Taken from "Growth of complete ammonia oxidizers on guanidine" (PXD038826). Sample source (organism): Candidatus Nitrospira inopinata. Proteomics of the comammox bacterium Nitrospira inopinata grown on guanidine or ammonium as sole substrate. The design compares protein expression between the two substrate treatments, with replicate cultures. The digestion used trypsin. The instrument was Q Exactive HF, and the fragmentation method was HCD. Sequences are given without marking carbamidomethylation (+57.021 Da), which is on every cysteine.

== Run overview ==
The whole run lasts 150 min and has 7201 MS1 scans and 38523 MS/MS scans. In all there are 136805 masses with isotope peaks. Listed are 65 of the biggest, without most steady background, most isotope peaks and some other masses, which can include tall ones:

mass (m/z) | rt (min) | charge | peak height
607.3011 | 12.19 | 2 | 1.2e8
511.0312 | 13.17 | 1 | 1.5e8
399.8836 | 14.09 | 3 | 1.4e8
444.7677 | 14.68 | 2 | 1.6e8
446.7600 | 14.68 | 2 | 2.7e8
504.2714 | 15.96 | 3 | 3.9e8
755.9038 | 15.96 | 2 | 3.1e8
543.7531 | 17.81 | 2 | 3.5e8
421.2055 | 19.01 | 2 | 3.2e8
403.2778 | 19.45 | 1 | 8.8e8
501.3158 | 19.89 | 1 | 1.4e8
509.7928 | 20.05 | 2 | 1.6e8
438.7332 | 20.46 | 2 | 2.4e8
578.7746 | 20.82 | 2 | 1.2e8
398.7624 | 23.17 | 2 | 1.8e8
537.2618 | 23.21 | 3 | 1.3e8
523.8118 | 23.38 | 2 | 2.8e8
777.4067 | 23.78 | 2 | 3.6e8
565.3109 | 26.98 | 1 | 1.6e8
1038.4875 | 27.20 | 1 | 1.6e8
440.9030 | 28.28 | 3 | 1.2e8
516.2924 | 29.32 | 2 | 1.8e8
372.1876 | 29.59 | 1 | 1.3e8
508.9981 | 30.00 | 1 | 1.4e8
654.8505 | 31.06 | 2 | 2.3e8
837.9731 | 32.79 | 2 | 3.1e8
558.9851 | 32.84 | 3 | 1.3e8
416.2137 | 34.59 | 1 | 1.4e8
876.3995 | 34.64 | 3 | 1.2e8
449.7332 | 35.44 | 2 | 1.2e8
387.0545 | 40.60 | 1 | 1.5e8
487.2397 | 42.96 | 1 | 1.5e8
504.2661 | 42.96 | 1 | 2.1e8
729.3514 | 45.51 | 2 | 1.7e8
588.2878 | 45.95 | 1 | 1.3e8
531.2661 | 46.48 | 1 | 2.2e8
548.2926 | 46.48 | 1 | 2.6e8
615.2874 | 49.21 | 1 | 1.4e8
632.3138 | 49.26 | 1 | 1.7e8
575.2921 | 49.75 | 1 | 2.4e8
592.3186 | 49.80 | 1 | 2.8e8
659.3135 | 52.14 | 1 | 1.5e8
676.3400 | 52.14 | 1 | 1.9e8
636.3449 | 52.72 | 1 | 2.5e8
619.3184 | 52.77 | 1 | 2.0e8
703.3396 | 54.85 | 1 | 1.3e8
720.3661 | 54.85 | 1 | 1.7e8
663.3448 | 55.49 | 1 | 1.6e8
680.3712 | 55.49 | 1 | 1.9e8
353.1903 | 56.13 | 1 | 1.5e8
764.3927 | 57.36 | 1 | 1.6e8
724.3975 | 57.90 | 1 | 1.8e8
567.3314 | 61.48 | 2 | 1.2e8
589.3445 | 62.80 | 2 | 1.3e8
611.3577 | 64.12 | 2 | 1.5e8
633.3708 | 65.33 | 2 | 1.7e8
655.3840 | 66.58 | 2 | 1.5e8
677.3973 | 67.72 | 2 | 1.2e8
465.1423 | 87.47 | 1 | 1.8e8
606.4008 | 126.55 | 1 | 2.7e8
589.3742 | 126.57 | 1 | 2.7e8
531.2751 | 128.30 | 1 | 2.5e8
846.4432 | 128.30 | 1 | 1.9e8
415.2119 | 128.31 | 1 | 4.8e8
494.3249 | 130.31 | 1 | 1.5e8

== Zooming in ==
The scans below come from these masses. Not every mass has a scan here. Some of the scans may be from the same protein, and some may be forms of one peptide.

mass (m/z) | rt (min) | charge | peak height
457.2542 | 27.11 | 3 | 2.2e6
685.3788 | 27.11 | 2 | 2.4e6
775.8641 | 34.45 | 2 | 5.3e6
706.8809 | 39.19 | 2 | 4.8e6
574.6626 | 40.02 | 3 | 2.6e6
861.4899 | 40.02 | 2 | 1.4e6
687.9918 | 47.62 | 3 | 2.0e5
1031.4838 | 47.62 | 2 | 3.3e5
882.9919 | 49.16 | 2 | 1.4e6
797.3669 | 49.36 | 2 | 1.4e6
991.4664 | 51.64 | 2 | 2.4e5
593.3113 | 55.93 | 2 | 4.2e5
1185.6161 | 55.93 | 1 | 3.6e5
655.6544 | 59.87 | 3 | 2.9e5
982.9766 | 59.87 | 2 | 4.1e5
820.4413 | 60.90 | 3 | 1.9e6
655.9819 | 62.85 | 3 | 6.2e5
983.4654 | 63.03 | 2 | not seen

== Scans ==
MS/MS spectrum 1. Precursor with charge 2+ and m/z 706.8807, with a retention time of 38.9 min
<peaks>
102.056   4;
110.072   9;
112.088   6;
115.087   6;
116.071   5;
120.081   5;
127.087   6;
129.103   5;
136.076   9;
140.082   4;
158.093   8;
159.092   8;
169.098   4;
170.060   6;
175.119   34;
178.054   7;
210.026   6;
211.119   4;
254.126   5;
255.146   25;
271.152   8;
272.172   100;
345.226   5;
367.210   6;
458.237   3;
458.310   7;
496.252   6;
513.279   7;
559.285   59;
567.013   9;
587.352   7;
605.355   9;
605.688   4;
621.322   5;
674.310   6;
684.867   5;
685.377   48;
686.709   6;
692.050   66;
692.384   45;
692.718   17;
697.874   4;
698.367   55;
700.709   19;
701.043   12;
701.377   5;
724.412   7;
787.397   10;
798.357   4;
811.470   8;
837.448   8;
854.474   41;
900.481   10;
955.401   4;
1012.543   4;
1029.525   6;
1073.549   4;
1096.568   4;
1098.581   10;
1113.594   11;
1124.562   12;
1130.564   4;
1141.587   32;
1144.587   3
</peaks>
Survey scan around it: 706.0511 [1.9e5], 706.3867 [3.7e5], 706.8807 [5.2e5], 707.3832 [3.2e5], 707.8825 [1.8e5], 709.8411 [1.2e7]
Matched peaks: 102.056: Imm-E; 112.088: Imm-R-NH3; 158.093: y1-NH3; 175.119: y1; 254.126: b2-NH3; 255.146: y2-NH3; 271.152: b2; 272.172: y2; 367.210: b3-NH3; 458.237: y4; 496.252: b4-NH3; 513.279: b4; 559.285: y5; 674.310: y6; 697.874: p-H2O²⁺; 698.367: p-NH3²⁺; 787.397: y7; 837.448: b7-NH3; 854.474: b7; 900.481: y8; 1012.543: b9; 1029.525: y9; 1113.594: a10; 1124.562: b10-NH3; 1141.587: b10
Sequence: (carb)-ARLEILDTGEPR
Estimated probability: 85%

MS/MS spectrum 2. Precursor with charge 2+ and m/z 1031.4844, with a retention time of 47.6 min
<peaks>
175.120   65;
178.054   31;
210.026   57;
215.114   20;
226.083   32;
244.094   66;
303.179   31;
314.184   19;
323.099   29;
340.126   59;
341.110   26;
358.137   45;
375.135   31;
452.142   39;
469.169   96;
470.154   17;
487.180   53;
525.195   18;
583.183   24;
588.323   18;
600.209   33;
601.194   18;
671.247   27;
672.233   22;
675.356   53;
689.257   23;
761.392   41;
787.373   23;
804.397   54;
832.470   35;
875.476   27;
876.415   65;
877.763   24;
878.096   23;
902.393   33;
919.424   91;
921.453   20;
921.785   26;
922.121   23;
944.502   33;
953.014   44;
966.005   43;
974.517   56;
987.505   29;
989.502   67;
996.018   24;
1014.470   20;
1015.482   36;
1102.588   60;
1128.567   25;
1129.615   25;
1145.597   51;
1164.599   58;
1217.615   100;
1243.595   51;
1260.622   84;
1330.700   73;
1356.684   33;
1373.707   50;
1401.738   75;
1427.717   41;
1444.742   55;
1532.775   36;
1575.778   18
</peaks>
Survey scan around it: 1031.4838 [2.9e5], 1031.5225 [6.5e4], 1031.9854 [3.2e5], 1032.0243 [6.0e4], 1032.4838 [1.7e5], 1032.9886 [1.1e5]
Matched peaks: 175.120: y1; 226.083: b2-H2O; 244.094: b2; 303.179: y2; 340.126: b3-H2O; 341.110: b3-NH3; 358.137: b3; 375.135: int(NEM); 469.169: b4-H2O; 470.154: b4-NH3; 487.180: b4; 588.323: y4; 600.209: b5-H2O; 601.194: b5-NH3; 671.247: b6-H2O; 672.233: b6-NH3; 675.356: y5; 689.257: b6; 787.373: y6-NH3; 804.397: y6; 902.393: y7-NH3; 919.424: y7; 1015.482: y8-NH3; 1128.567: y9-NH3; 1145.597: y9; 1243.595: y10-NH3; 1260.622: y10; 1356.684: y11-NH3; 1373.707: y11; 1427.717: y12-NH3; 1444.742: y12; 1575.778: y13
Sequence: ENNEMALDLLDESNK(carb)QR
Estimated probability: 90%

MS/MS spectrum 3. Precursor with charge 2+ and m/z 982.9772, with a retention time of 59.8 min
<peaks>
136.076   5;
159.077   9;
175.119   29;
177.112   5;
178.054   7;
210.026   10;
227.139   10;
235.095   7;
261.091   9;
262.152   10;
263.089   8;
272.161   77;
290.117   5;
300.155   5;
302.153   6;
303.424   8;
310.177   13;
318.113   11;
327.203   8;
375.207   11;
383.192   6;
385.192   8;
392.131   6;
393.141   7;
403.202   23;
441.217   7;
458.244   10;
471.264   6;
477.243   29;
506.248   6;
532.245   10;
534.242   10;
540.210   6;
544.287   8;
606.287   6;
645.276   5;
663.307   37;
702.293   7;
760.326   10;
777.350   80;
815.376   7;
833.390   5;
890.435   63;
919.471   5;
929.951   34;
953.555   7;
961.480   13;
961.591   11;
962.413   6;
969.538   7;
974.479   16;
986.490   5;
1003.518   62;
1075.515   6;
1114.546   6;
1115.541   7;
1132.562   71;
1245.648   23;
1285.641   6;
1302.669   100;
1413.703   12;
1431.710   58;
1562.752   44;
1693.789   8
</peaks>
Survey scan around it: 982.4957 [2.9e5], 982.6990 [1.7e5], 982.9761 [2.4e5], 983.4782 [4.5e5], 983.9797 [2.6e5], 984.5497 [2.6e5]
Matched peaks: 159.077: b2; 175.119: y1; 235.095: int(MM-CO); 261.091: int(ME); 262.152: y2; 263.089: int(MM); 272.161: b3; 300.155: int(EGL); 302.153: int(GLM); 318.113: int(MEG); 375.207: a4; 385.192: b4-H2O; 392.131: int(MME); 403.202: b4; 477.243: y4; 506.248: a5; 534.242: b5; 606.287: y5; 645.276: b6-H2O; 663.307: y6; 702.293: b7-H2O; 760.326: y7-NH3; 777.350: y7; 815.376: b8-H2O; 833.390: b8; 890.435: y8; 986.490: y9-NH3; 1003.518: y9; 1075.515: b10; 1114.546: y10-H2O; 1115.541: y10-NH3; 1132.562: y10; 1245.648: y11; 1413.703: y13-H2O; 1431.710: y13; 1562.752: y14; 1693.789: y15
Sequence: TGLMMEGLELINGESQSR
Estimated probability: 99%

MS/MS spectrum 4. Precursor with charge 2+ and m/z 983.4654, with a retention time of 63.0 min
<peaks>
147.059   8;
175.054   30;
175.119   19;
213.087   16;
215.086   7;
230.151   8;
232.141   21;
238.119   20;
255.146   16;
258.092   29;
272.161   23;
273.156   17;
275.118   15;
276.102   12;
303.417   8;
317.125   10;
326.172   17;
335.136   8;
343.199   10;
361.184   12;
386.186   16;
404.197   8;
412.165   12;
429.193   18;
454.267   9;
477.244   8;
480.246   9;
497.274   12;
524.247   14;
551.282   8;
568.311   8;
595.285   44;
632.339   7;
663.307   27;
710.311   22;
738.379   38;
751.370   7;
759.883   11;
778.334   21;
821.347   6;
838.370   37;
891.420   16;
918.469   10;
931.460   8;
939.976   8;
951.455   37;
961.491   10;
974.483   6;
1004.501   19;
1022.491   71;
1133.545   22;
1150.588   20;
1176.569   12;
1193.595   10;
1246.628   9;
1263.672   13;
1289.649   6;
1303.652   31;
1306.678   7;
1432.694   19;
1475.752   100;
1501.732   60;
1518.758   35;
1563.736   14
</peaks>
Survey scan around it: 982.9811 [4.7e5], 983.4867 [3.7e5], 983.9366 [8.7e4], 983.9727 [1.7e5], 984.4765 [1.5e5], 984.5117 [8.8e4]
Against scan 3, the neutral mass is about 0.98 Da heavier. Recurring here: scan 3's b3, y1, y4 and y6. Shifted by that mass: scan 3's y7 to 778.334, y8 to 891.420, y9 to 1004.501, y10 to 1133.545, y11 to 1246.628.
Matched peaks: 175.119: y1; 272.161: b3; 477.244: y4; 663.307: y6; 778.334: y7; 891.420: y8; 1004.501: y9; 1133.545: y10; 1246.628: y11; 1432.694: y13; 1563.736: y14
Sequence: TGLMMEGLELIN(deam)GESQSR
Estimated probability: 99%

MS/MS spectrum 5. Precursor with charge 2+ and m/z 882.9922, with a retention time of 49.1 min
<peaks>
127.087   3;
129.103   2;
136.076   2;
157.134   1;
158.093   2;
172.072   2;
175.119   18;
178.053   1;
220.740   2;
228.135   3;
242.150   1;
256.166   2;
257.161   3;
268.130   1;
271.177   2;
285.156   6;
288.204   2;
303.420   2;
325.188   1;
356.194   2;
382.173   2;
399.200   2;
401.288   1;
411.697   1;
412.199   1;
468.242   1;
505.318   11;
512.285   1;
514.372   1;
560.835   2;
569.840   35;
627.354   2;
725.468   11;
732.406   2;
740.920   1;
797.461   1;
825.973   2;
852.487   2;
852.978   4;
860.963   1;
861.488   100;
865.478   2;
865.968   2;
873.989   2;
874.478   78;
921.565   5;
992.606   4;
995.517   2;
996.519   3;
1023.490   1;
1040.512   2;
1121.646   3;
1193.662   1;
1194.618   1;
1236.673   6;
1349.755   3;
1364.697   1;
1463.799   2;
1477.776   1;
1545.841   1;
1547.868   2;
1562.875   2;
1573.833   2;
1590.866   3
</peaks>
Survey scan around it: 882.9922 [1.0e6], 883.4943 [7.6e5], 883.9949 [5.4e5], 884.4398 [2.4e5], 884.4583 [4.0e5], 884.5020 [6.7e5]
Matched peaks: 158.093: y1-NH3; 172.072: b2; 175.119: y1; 228.135: int(LN); 257.161: a3; 271.177: y2-NH3; 285.156: b3; 288.204: y2; 325.188: int(PNL); 382.173: b4-NH3; 399.200: b4; 401.288: y3; 505.318: y9²⁺; 512.285: b5; 514.372: y4; 560.835: y10-H2O²⁺; 569.840: y10²⁺; 627.354: y11²⁺; 725.468: y6; 732.406: y13-NH3²⁺; 740.920: y13²⁺; 797.461: y14²⁺; 825.973: y15²⁺; 873.989: p-H2O²⁺; 874.478: p-NH3²⁺; 921.565: y8-NH3; 992.606: y9-NH3; 1023.490: b10-NH3; 1040.512: b10; 1121.646: y10-NH3; 1236.673: y11-NH3; 1349.755: y12-NH3; 1364.697: b13; 1463.799: y13-NH3; 1477.776: b14; 1562.875: a15; 1573.833: b15-NH3; 1590.866: b15
Sequence: (carb)-AGLNLDEAGRPNLILR
Estimated probability: 85%

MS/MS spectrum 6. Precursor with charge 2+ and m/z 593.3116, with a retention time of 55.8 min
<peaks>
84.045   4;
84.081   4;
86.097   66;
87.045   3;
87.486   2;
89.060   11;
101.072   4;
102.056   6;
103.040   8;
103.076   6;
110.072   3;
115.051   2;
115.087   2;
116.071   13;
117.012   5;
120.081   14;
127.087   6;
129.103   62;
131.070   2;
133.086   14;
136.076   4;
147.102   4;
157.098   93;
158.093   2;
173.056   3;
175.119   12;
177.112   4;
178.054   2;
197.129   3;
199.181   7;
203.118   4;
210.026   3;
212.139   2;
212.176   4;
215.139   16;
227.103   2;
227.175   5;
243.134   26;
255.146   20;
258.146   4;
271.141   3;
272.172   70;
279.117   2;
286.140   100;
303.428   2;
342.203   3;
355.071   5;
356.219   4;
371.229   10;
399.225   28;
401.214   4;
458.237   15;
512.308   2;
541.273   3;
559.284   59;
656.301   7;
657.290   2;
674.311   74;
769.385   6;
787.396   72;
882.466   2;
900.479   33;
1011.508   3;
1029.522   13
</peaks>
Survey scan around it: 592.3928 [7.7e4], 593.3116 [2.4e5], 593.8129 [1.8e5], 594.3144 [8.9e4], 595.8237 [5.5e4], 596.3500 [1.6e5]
Compared with scan 1, the neutral mass is about 227.14 Da lighter. Recurring here: that scan's y1, y2, y4, y5, y6, y7, y8 and y9. Shifted by that mass: that scan's b4 to 286.140 (b2 here).
Matched peaks: 84.045: Imm-E-H2O; 86.097: Imm-L/I; 102.056: Imm-E; 129.103: a1; 157.098: b1; 158.093: y1-NH3; 175.119: y1; 199.181: int(IL-CO); 215.139: int(EI-CO); 227.103: int(EP); 227.175: int(IL); 243.134: int(EI); 255.146: y2-NH3; 258.146: a2; 271.141: y5-H2O²⁺; 272.172: y2; 286.140: b2; 342.203: int(ILD); 356.219: int(EIL); 371.229: a3; 399.225: b3; 401.214: y3; 458.237: y4; 512.308: b4; 541.273: y5-H2O; 559.284: y5; 656.301: y6-H2O; 657.290: y6-NH3; 674.311: y6; 769.385: y7-H2O; 787.396: y7; 882.466: y8-H2O; 900.479: y8; 1011.508: b9; 1029.522: y9
Sequence: (carb)-LEILDTGEPR
Estimated probability: 90%

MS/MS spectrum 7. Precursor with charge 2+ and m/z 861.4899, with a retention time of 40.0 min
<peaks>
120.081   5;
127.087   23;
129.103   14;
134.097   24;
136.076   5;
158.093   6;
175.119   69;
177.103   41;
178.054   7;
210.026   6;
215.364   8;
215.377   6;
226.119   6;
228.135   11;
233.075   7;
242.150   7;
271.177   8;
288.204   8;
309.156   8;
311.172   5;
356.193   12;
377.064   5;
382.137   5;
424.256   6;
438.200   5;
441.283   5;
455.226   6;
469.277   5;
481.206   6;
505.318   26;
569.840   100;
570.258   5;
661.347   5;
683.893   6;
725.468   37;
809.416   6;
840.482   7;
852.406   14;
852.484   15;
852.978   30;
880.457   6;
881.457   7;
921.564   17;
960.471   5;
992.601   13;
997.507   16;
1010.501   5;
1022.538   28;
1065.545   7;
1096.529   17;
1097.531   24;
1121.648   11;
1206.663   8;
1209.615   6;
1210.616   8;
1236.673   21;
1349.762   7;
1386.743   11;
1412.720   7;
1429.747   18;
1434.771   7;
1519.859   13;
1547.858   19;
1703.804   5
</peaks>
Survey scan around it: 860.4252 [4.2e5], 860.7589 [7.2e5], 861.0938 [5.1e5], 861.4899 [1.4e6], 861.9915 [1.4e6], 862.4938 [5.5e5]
Compared with scan 5, this peptide measures about 43.00 Da lighter. The peaks in common include scan 5's y1, y2, y6, y9²⁺ and y10²⁺. Shifted by that mass: scan 5's b3 to 242.150, b4 to 356.193, b5 to 469.277, b10 to 997.507, b14 to 1434.771.
Matched peaks: 158.093: y1-NH3; 175.119: y1; 228.135: int(LN); 242.150: b3; 271.177: y2-NH3; 288.204: y2; 356.193: b4; 441.283: a5; 469.277: b5; 505.318: y9²⁺; 569.840: y10²⁺; 661.347: b13²⁺; 683.893: y12²⁺; 725.468: y6; 852.484: p-H2O²⁺; 852.978: p-NH3²⁺; 921.564: y8-NH3; 992.601: y9-NH3; 997.507: b10; 1121.648: y10-NH3; 1236.673: y11-NH3; 1349.762: y12-NH3; 1434.771: b14; 1519.859: a15; 1547.858: b15
Sequence: AGLNLDEAGRPNLILR
Estimated probability: 99%

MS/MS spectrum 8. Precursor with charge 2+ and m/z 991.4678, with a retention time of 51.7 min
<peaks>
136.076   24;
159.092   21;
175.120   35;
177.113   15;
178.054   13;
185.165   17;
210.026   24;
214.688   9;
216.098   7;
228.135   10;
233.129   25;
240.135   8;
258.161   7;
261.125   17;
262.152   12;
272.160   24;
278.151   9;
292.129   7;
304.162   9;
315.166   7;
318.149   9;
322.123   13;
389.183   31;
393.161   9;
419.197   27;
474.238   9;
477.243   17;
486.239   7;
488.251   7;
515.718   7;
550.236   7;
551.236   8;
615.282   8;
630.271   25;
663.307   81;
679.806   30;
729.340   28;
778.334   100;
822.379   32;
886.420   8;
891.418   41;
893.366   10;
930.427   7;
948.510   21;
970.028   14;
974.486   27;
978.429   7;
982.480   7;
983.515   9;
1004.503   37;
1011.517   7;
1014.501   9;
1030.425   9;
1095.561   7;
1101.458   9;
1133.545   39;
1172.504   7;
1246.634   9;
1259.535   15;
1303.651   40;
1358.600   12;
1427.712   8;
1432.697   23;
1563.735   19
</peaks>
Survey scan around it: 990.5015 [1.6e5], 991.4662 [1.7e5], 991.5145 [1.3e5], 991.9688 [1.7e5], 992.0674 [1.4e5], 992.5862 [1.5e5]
Against scan 4, the neutral mass is about 16.00 Da heavier. Shared peaks include scan 4's y6, y7, y8, y9, y10, y11, y13 and y14.
Matched peaks: 175.120: y1; 216.098: int(SQ); 262.152: y2; 272.160: b3; 318.149: int(GLM(ox)); 419.197: b4; 477.243: y4; 486.239: b5-CH4SO; 550.236: b5; 615.282: b6-CH4SO; 663.307: y6; 778.334: y7; 891.418: y8; 978.429: b9; 1004.503: y9; 1133.545: y10; 1246.634: y11; 1303.651: y12; 1432.697: y13; 1563.735: y14
Sequence: TGLM(ox)MEGLELIN(deam)GESQSR
Estimated probability: 99%

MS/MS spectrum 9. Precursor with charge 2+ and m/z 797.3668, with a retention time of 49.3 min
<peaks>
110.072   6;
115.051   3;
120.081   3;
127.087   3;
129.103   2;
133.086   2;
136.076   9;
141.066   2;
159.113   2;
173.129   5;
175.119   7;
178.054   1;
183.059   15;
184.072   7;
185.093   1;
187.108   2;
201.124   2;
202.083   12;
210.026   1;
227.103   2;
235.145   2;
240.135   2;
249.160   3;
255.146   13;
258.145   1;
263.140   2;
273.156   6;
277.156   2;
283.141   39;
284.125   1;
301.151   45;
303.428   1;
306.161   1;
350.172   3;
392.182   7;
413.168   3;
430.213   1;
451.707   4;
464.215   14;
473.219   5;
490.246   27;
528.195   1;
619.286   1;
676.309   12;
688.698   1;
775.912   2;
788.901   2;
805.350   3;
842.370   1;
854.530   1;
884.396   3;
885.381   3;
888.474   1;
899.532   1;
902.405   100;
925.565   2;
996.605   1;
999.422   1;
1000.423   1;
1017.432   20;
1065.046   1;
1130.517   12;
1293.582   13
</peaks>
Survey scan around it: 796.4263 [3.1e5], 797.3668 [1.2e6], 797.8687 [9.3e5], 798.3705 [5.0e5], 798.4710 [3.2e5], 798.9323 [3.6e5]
Matched peaks: 115.051: b1; 136.076: Imm-Y; 159.113: int(SV-CO); 175.119: y1; 184.072: b2-H2O; 185.093: int(PS); 187.108: int(SV); 202.083: b2; 227.103: int(PE); 235.145: int(VY-CO); 249.160: int(YL-CO); 263.140: int(VY); 273.156: a3; 277.156: int(YL); 283.141: b3-H2O; 284.125: int(PEG); 301.151: b3; 306.161: y2; 350.172: int(SVY); 392.182: int(YLD); 413.168: int(PEGE); 451.707: y8²⁺; 464.215: b4; 473.219: y4-NH3; 490.246: y4; 619.286: y5; 676.309: y6; 805.350: y7; 884.396: y8-H2O; 885.381: y8-NH3; 902.405: y8; 999.422: y9-H2O; 1017.432: y9; 1130.517: y10; 1293.582: y11
Sequence: (carb)-ASVYLDPEGEPSMR
Estimated probability: 90%

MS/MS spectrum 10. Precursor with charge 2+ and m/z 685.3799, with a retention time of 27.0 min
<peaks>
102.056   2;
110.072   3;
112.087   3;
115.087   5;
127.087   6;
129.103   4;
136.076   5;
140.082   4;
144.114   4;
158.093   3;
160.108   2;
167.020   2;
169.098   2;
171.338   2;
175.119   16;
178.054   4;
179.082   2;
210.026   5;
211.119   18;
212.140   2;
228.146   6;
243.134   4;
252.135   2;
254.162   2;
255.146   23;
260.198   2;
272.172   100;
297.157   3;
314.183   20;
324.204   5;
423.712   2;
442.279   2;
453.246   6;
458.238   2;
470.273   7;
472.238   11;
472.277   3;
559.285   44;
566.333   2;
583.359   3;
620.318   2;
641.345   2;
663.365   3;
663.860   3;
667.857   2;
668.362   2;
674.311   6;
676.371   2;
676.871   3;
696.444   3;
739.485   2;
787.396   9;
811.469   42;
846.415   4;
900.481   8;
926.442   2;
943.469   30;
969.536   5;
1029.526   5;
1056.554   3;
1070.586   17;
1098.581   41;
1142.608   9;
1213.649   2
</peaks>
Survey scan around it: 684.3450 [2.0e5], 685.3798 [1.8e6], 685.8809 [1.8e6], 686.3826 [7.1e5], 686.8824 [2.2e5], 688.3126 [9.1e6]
Relative to scan 1, this peptide measures about 43.00 Da lighter. The peaks in common include that scan's y1, y2, y4, y5, y6, y7, y8 and y9. Shifted by that mass: that scan's b2 to 228.146, b4 to 470.273, b7 to 811.469, b9 to 969.536, b10 to 1098.581.
Matched peaks: 102.056: Imm-E; 112.087: Imm-R-NH3; 158.093: y1-NH3; 175.119: y1; 211.119: b2-NH3; 228.146: b2; 243.134: int(LE); 254.162: y2-H2O; 255.146: y2-NH3; 272.172: y2; 324.204: b3-NH3; 442.279: a4; 453.246: b4-NH3; 458.238: y4; 470.273: b4; 559.285: y5; 566.333: b5-NH3; 583.359: b5; 641.345: y11-NH3²⁺; 674.311: y6; 676.371: p-H2O²⁺; 676.871: p-H2O²⁺ 13C; 696.444: b6; 787.396: y7; 811.469: b7; 900.481: y8; 969.536: b9; 1029.526: y9; 1070.586: a10; 1098.581: b10; 1142.608: y10
Sequence: ARLEILDTGEPR
Estimated probability: 99%

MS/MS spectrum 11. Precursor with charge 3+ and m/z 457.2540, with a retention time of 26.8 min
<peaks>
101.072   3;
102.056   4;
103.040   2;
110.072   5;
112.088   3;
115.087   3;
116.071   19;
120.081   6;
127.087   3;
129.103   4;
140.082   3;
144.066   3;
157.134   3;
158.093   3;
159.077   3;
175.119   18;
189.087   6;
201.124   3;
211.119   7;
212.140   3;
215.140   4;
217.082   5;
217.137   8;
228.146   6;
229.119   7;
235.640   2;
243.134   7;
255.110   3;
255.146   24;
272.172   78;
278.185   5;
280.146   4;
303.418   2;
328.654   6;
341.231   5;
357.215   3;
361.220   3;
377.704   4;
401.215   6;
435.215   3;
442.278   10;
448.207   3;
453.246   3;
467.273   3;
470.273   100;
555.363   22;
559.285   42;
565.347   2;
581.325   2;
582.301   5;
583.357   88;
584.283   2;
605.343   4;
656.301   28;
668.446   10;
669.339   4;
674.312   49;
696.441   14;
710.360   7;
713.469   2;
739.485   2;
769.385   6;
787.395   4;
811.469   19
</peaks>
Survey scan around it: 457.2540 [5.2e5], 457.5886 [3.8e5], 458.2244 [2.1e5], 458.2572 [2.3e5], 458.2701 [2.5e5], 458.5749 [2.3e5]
The same neutral mass as scan 10, in a different charge state and at about the same time. Shared peaks include that scan's b5, b6, b7, y1, y2, y5, y6 and y7.
Matched peaks: 102.056: Imm-E; 112.088: Imm-R-NH3; 158.093: y1-NH3; 159.077: int(TG); 175.119: y1; 189.087: int(DT-CO); 201.124: int(LD-CO); 211.119: b2-NH3; 215.140: int(LE-CO); 217.082: int(DT); 228.146: b2; 229.119: int(LD); 235.640: b4²⁺; 243.134: int(LE); 255.146: y2-NH3; 272.172: y2; 280.146: y5²⁺; 328.654: y6-H2O²⁺; 341.231: b3; 401.215: y3; 442.278: a4; 453.246: b4-NH3; 470.273: b4; 555.363: a5; 559.285: y5; 565.347: b5-H2O; 583.357: b5; 656.301: y6-H2O; 668.446: a6; 674.312: y6; 696.441: b6; 769.385: y7-H2O; 787.395: y7; 811.469: b7
Sequence: ARLEILDTGEPR
Estimated probability: 99%

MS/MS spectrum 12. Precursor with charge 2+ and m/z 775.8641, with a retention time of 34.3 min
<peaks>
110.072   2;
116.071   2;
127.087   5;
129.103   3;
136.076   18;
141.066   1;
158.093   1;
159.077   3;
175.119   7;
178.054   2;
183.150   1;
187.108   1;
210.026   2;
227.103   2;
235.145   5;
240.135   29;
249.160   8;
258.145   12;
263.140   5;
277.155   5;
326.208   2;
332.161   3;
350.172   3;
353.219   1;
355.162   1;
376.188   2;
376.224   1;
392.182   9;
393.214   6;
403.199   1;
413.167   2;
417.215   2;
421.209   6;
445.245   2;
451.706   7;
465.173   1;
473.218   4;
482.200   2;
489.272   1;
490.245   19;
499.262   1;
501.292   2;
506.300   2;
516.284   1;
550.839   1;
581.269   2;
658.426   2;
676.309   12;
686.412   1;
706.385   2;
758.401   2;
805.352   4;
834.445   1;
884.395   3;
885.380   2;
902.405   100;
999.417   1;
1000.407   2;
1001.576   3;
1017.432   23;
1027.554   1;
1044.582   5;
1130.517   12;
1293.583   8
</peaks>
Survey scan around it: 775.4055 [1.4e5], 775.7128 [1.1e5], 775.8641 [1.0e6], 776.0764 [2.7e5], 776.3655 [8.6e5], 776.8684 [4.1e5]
Compared with scan 9, the neutral mass is about 43.01 Da lighter. Recurring here: scan 9's y4, y6, y7, y8, y8²⁺, y9, y10 and y11. Shifted by that mass: scan 9's b2 to 159.077, b3 to 258.145, b4 to 421.209.
Matched peaks: 136.076: Imm-Y; 141.066: b2-H2O; 158.093: y1-NH3; 159.077: b2; 175.119: y1; 187.108: int(SV); 227.103: int(PE); 235.145: int(VY-CO); 240.135: b3-H2O; 249.160: int(YL-CO); 258.145: b3; 263.140: int(VY); 277.155: int(YL); 332.161: int(SVY-H2O); 350.172: int(SVY); 376.224: int(VYL); 392.182: int(YLD); 393.214: a4; 403.199: b4-H2O; 413.167: int(PEGE); 421.209: b4; 451.706: y8²⁺; 473.218: y4-NH3; 490.245: y4; 516.284: b5-H2O; 676.309: y6; 805.352: y7; 884.395: y8-H2O; 885.380: y8-NH3; 902.405: y8; 999.417: y9-H2O; 1000.407: y9-NH3; 1017.432: y9; 1130.517: y10; 1293.583: y11
Sequence: ASVYLDPEGEPSMR
Estimated probability: 99%

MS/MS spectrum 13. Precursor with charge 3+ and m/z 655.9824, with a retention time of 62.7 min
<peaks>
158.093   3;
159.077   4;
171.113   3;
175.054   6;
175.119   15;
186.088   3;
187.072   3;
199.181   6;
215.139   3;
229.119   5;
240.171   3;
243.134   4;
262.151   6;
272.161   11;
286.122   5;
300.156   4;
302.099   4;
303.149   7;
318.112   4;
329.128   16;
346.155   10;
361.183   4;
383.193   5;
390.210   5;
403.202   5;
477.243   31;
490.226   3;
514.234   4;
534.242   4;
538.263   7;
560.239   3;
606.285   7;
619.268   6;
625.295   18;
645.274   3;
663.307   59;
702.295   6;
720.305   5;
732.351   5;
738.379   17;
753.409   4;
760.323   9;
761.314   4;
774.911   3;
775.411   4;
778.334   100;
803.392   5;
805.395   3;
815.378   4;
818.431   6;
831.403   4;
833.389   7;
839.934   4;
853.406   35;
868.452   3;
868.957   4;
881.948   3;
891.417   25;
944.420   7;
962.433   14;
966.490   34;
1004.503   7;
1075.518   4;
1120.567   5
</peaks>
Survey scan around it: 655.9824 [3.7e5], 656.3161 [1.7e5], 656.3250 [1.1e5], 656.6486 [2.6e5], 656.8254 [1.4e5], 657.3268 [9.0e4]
The same neutral mass as scan 4, in a different charge state and at about the same time. Shared peaks include that scan's b3, y1, y4, y6, y7, y8 and y9.
Matched peaks: 158.093: y1-NH3; 159.077: b2; 171.113: int(GL); 175.119: y1; 187.072: int(EG); 215.139: int(LE-CO); 229.119: int(IN(deam)); 243.134: int(LE); 262.151: y2; 272.161: b3; 300.156: int(EGL); 302.099: int(N(deam)GE); 318.112: int(MEG); 390.210: y3; 403.202: b4; 477.243: y4; 534.242: b5; 606.285: y5; 645.274: b6-H2O; 663.307: y6; 702.295: b7-H2O; 720.305: b7; 760.323: y7-H2O; 761.314: y7-NH3; 778.334: y7; 805.395: a8; 815.378: b8-H2O; 833.389: b8; 891.417: y8; 944.420: b9-H2O; 962.433: b9; 1004.503: y9; 1075.518: b10
Sequence: TGLMMEGLELIN(deam)GESQSR
Estimated probability: 99%

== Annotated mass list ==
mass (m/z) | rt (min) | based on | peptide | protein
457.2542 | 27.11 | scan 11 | ARLEILDTGEPR | Uncharacterized protein (A0A0S4KTF0)
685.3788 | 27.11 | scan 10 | ARLEILDTGEPR | Uncharacterized protein (A0A0S4KTF0)
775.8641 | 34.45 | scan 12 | ASVYLDPEGEPSMR | Uncharacterized protein (A0A0S4KTF0)
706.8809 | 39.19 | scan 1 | (carb)-ARLEILDTGEPR | Uncharacterized protein (A0A0S4KTF0)
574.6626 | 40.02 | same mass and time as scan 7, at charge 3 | AGLNLDEAGRPNLILR | Uncharacterized protein (A0A0S4KTF0)
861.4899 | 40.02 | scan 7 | AGLNLDEAGRPNLILR | Uncharacterized protein (A0A0S4KTF0)
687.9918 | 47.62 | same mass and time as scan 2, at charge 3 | ENNEMALDLLDESNK(carb)QR | Uncharacterized protein (A0A0S4KTF0)
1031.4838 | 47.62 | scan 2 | ENNEMALDLLDESNK(carb)QR | Uncharacterized protein (A0A0S4KTF0)
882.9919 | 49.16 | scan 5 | (carb)-AGLNLDEAGRPNLILR | Uncharacterized protein (A0A0S4KTF0)
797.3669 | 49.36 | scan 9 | (carb)-ASVYLDPEGEPSMR | Uncharacterized protein (A0A0S4KTF0)
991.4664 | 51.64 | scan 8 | TGLM(ox)MEGLELIN(deam)GESQSR | Uncharacterized protein (A0A0S4KTF0)
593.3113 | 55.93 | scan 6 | (carb)-LEILDTGEPR | Uncharacterized protein (A0A0S4KTF0)
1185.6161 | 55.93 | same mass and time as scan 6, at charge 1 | (carb)-LEILDTGEPR | Uncharacterized protein (A0A0S4KTF0)
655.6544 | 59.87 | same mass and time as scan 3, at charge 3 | TGLMMEGLELINGESQSR | Uncharacterized protein (A0A0S4KTF0)
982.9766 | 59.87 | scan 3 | TGLMMEGLELINGESQSR | Uncharacterized protein (A0A0S4KTF0)
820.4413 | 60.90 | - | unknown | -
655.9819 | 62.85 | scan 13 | TGLMMEGLELIN(deam)GESQSR | Uncharacterized protein (A0A0S4KTF0)
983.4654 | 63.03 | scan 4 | TGLMMEGLELIN(deam)GESQSR | Uncharacterized protein (A0A0S4KTF0)

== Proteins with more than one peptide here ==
- Scans 1, 2, 3, 4, 5, 6, 7, 8, 9, 10, 11, 12 and 13: 6 peptides of Uncharacterized protein (NITINOP_0677, A0A0S4KTF0, Candidatus Nitrospira). These scans cover residues 197-226, 264-279 and 324-354 of its 373 residues.